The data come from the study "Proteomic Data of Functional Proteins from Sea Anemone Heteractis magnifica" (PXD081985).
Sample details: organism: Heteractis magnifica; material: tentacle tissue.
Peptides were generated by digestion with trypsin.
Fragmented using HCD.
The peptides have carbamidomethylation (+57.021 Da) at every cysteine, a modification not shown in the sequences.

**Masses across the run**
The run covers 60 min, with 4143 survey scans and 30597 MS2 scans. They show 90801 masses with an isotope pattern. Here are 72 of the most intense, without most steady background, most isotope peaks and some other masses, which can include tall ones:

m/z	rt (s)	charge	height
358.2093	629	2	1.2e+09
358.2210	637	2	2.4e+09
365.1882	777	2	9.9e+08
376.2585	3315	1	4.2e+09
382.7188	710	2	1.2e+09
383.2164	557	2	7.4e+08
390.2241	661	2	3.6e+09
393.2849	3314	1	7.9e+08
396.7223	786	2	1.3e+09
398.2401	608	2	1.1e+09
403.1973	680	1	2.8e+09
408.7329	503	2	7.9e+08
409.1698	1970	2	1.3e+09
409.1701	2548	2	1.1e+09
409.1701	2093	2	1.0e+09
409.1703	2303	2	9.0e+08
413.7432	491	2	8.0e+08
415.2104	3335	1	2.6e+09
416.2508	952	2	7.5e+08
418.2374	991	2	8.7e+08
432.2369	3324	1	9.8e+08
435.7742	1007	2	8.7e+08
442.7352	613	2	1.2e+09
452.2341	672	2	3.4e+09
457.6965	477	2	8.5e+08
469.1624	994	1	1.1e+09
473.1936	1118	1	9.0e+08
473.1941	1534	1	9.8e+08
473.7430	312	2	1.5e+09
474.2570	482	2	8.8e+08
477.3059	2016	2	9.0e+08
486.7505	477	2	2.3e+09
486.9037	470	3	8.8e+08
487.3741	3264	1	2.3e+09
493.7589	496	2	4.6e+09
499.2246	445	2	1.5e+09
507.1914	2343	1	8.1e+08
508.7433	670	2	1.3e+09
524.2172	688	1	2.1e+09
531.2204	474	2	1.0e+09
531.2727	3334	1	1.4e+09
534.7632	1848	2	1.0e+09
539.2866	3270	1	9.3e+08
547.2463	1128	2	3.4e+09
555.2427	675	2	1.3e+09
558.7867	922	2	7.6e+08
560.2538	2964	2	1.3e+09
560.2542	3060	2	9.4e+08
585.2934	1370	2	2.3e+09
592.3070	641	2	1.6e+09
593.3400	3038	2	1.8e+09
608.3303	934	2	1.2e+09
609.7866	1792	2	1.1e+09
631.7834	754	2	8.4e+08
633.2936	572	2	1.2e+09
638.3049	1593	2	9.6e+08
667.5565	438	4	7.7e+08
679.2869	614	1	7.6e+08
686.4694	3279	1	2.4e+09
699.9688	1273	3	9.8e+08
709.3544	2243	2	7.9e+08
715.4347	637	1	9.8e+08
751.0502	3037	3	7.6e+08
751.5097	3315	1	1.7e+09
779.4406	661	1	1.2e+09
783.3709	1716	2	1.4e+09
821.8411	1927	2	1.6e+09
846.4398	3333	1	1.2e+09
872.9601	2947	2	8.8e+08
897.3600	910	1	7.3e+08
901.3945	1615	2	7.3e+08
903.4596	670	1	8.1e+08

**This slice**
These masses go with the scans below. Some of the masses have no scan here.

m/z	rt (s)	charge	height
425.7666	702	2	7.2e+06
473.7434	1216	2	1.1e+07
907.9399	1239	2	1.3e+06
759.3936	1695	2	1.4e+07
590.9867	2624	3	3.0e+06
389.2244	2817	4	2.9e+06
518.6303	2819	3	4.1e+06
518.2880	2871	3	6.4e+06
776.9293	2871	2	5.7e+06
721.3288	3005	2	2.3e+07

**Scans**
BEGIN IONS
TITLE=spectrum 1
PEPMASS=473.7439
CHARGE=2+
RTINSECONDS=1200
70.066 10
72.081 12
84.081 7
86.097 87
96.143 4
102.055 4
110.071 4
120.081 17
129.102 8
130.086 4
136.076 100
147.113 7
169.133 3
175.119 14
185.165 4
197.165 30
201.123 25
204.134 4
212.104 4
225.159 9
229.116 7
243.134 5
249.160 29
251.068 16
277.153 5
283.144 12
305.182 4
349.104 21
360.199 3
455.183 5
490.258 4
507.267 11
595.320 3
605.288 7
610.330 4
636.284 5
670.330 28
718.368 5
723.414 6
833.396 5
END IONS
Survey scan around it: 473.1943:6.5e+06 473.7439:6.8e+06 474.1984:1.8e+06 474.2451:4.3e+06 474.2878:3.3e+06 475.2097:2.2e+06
Annotated peaks:
175.12 → y1
360.20 → y3
507.27 → y4
670.33 → y5
833.40 → y6
277.15 → b2
249.16 → a2
86.10 → immonium L/I
120.08 → immonium F
136.08 → immonium Y
Peptide: LYYFNAR
Posterior probability: 98%

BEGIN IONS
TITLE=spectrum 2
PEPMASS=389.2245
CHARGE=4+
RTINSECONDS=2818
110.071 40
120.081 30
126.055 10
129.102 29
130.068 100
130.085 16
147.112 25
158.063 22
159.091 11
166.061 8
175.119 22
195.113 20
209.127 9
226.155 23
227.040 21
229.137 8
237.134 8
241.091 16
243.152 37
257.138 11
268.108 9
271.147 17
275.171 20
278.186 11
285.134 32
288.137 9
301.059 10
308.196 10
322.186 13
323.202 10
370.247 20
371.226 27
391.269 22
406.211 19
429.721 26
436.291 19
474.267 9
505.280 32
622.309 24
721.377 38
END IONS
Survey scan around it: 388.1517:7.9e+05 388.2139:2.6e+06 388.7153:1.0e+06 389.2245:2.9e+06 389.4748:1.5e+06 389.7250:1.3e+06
Annotated peaks:
175.12 → y1
322.19 → y2
622.31 → y4
721.38 → y5
429.72 → y6 2+
436.29 → b4
308.20 → LPP internal
110.07 → immonium H
120.08 → immonium F
159.09 → immonium W
Peptide: KLPPIFHVNWFR
Posterior probability: 99%

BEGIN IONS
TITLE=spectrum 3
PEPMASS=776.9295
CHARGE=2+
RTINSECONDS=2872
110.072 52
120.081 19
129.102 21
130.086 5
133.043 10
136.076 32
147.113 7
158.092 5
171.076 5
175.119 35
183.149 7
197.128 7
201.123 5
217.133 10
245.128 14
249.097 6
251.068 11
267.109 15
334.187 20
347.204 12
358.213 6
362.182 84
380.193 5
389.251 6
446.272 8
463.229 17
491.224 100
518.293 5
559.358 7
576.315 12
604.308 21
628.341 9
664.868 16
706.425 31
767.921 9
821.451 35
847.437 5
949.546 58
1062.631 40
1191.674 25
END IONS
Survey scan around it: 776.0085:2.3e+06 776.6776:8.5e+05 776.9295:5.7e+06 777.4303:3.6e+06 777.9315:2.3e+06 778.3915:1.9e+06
Annotated peaks:
175.12 → y1
347.20 → y3
446.27 → y4
559.36 → y5
706.43 → y6
821.45 → y7
949.55 → y8
1062.63 → y9
1191.67 → y10
664.87 → y11 2+
362.18 → b3
491.22 → b4
604.31 → b5
847.44 → b7
158.09 → y1-NH3
197.13 → a2
334.19 → a3
463.23 → a4
576.32 → a5
767.92 → precursor-H2O 2+
201.12 → VT internal
249.10 → HE-H2O internal
267.11 → HE internal
380.19 → IHE internal
110.07 → immonium H
120.08 → immonium F
Peptide: (pyro)-QIHEIKDFLVTAR
Posterior probability: 99%

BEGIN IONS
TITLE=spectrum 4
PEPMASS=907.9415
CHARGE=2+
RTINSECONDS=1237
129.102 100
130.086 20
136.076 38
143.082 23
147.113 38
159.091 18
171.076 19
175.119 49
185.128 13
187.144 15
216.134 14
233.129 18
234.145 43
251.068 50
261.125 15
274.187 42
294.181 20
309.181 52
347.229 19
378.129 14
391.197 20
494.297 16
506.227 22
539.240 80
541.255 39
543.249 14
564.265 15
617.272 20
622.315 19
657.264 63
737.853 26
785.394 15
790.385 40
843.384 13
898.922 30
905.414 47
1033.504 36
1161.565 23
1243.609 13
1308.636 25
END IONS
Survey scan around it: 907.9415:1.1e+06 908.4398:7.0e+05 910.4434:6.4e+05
Annotated peaks:
175.12 → y1
274.19 → y2
790.39 → y7
905.41 → y8
1033.50 → y9
1161.57 → y10
1308.64 → y11
843.38 → y14 2+
391.20 → b3
506.23 → b4
898.92 → precursor-NH3 2+
378.13 → FDD internal
Peptide: KFDDFQKDMAANEVR as its M+1 isotope
Posterior probability: 90%

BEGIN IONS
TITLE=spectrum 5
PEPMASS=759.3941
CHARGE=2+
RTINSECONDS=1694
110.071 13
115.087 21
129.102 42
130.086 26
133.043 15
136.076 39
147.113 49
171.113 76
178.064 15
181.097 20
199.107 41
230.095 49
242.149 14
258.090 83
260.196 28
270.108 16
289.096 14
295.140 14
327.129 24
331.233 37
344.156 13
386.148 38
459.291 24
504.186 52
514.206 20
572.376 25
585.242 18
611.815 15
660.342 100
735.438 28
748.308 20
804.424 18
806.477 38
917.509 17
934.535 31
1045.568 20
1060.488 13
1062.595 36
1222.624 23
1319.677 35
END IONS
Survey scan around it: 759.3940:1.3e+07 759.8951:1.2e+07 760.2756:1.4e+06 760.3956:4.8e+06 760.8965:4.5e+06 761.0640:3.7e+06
Annotated peaks:
147.11 → y1
260.20 → y2
331.23 → y3
459.29 → y4
572.38 → y5
735.44 → y6
806.48 → y7
934.54 → y8
1062.60 → y9
1222.62 → y10
611.82 → y10 2+
1319.68 → y11
660.34 → y11 2+
199.11 → b2
129.10 → y1-H2O
130.09 → y1-NH3
917.51 → y8-NH3
1045.57 → y9-NH3
181.10 → b2-H2O
171.11 → a2
230.10 → PC-CO internal
242.15 → IQ internal
258.09 → PC internal
289.10 → CQ internal
386.15 → PCQ internal
514.21 → PCQQ internal
585.24 → PCQQA internal
748.31 → PCQQAY internal
133.04 → immonium C(cam)
136.08 → immonium Y
Peptide: PTPCQQAYIQALK
Posterior probability: 99%

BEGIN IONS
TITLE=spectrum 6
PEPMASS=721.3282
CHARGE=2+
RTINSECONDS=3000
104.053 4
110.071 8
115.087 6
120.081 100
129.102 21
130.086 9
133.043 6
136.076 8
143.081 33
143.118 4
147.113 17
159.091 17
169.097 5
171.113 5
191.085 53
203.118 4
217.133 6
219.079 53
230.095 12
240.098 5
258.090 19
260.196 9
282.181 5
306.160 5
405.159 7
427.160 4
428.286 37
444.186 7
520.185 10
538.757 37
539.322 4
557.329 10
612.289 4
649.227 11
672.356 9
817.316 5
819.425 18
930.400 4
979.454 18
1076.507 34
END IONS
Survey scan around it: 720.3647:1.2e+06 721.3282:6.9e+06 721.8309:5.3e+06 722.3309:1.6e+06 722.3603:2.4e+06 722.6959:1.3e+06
Annotated peaks:
147.11 → y1
260.20 → y2
428.29 → y4
557.33 → y5
672.36 → y6
819.43 → y7
979.45 → y8
1076.51 → y9
538.76 → y9 2+
612.29 → y10 2+
219.08 → b2
129.10 → y1-H2O
130.09 → y1-NH3
539.32 → y5-H2O
191.09 → a2
169.10 → PA internal
230.10 → PC-CO internal
258.09 → PC internal
282.18 → PAL internal
405.16 → FPC internal
520.19 → PCFD internal
649.23 → PCFDE internal
104.05 → immonium M
120.08 → immonium F
133.04 → immonium C(cam)
Peptide: SMFPCFDEPALK
Posterior probability: 99%

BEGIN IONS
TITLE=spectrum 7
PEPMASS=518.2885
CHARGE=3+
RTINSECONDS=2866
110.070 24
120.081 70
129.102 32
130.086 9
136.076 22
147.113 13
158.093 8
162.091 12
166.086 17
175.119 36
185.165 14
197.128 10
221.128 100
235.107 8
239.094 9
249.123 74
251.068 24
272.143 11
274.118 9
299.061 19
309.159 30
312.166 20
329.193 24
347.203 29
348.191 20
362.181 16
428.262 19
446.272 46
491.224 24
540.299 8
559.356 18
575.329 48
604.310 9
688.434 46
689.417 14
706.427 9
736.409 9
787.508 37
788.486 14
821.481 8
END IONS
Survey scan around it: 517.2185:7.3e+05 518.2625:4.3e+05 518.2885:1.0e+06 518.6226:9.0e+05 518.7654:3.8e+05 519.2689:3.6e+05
Same neutral mass as scan 3, in a different charge state and at about the same time. Recurring here: that scan's b3, b4, b5, y1, y3, y4, y5 and y6.
Annotated peaks:
175.12 → y1
347.20 → y3
446.27 → y4
559.36 → y5
706.43 → y6
362.18 → b3
491.22 → b4
604.31 → b5
158.09 → y1-NH3
329.19 → y3-H2O
428.26 → y4-H2O
197.13 → a2
110.07 → immonium H
120.08 → immonium F
Peptide: (pyro)-QIHEIKDFLVTAR
Posterior probability: 99%

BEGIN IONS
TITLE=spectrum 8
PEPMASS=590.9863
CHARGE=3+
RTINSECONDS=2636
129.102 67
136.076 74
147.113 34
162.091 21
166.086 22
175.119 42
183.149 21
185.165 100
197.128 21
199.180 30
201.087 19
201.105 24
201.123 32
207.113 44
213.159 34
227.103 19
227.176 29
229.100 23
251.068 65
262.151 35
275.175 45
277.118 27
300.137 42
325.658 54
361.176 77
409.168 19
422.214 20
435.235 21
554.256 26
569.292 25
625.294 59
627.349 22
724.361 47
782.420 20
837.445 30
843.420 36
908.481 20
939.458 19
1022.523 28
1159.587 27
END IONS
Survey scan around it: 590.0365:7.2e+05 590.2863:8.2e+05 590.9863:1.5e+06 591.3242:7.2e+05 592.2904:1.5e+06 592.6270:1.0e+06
Annotated peaks:
175.12 → y1
262.15 → y2
554.26 → y4
625.29 → y5
724.36 → y6
837.45 → y7
908.48 → y8
1022.52 → y9
1159.59 → y10
213.16 → b2
185.17 → a2
300.14 → PMA internal
422.21 → AVHN internal
136.08 → immonium Y
Peptide: LVPMAVHNALVAYESR as its M+1 isotope
Posterior probability: 99%

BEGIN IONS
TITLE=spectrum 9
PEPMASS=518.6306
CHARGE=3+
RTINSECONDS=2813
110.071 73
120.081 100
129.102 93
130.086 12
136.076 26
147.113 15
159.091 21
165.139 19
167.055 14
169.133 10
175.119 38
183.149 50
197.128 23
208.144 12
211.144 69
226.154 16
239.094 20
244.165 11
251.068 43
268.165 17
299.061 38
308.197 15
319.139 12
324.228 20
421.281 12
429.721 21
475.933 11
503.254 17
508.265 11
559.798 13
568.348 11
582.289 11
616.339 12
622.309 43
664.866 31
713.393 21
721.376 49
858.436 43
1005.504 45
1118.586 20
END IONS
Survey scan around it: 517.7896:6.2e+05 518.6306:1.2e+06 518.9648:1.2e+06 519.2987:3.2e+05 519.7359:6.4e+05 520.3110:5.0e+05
Same neutral mass as scan 2, in a different charge state and at about the same time. Recurring here: scan 2's y1, y4, y5 and y6 2+.
Annotated peaks:
175.12 → y1
508.27 → y3
622.31 → y4
721.38 → y5
858.44 → y6
429.72 → y6 2+
1005.50 → y7
503.25 → y7 2+
1118.59 → y8
559.80 → y8 2+
713.39 → y11 2+
475.93 → y11 3+
183.15 → LP-CO internal
211.14 → LP internal
308.20 → LPP internal
421.28 → LPPI internal
110.07 → immonium H
120.08 → immonium F
159.09 → immonium W
Peptide: KLPPIFHVNWFR
Posterior probability: 95%

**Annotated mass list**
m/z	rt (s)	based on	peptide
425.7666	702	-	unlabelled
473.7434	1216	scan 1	LYYFNAR
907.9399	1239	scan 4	KFDDFQKDMAANEVR as its M+1 isotope
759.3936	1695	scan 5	PTPCQQAYIQALK
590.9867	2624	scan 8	LVPMAVHNALVAYESR as its M+1 isotope
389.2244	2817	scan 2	KLPPIFHVNWFR
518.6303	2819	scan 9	KLPPIFHVNWFR
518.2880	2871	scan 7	(pyro)-QIHEIKDFLVTAR
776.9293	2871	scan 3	(pyro)-QIHEIKDFLVTAR
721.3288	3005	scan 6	SMFPCFDEPALK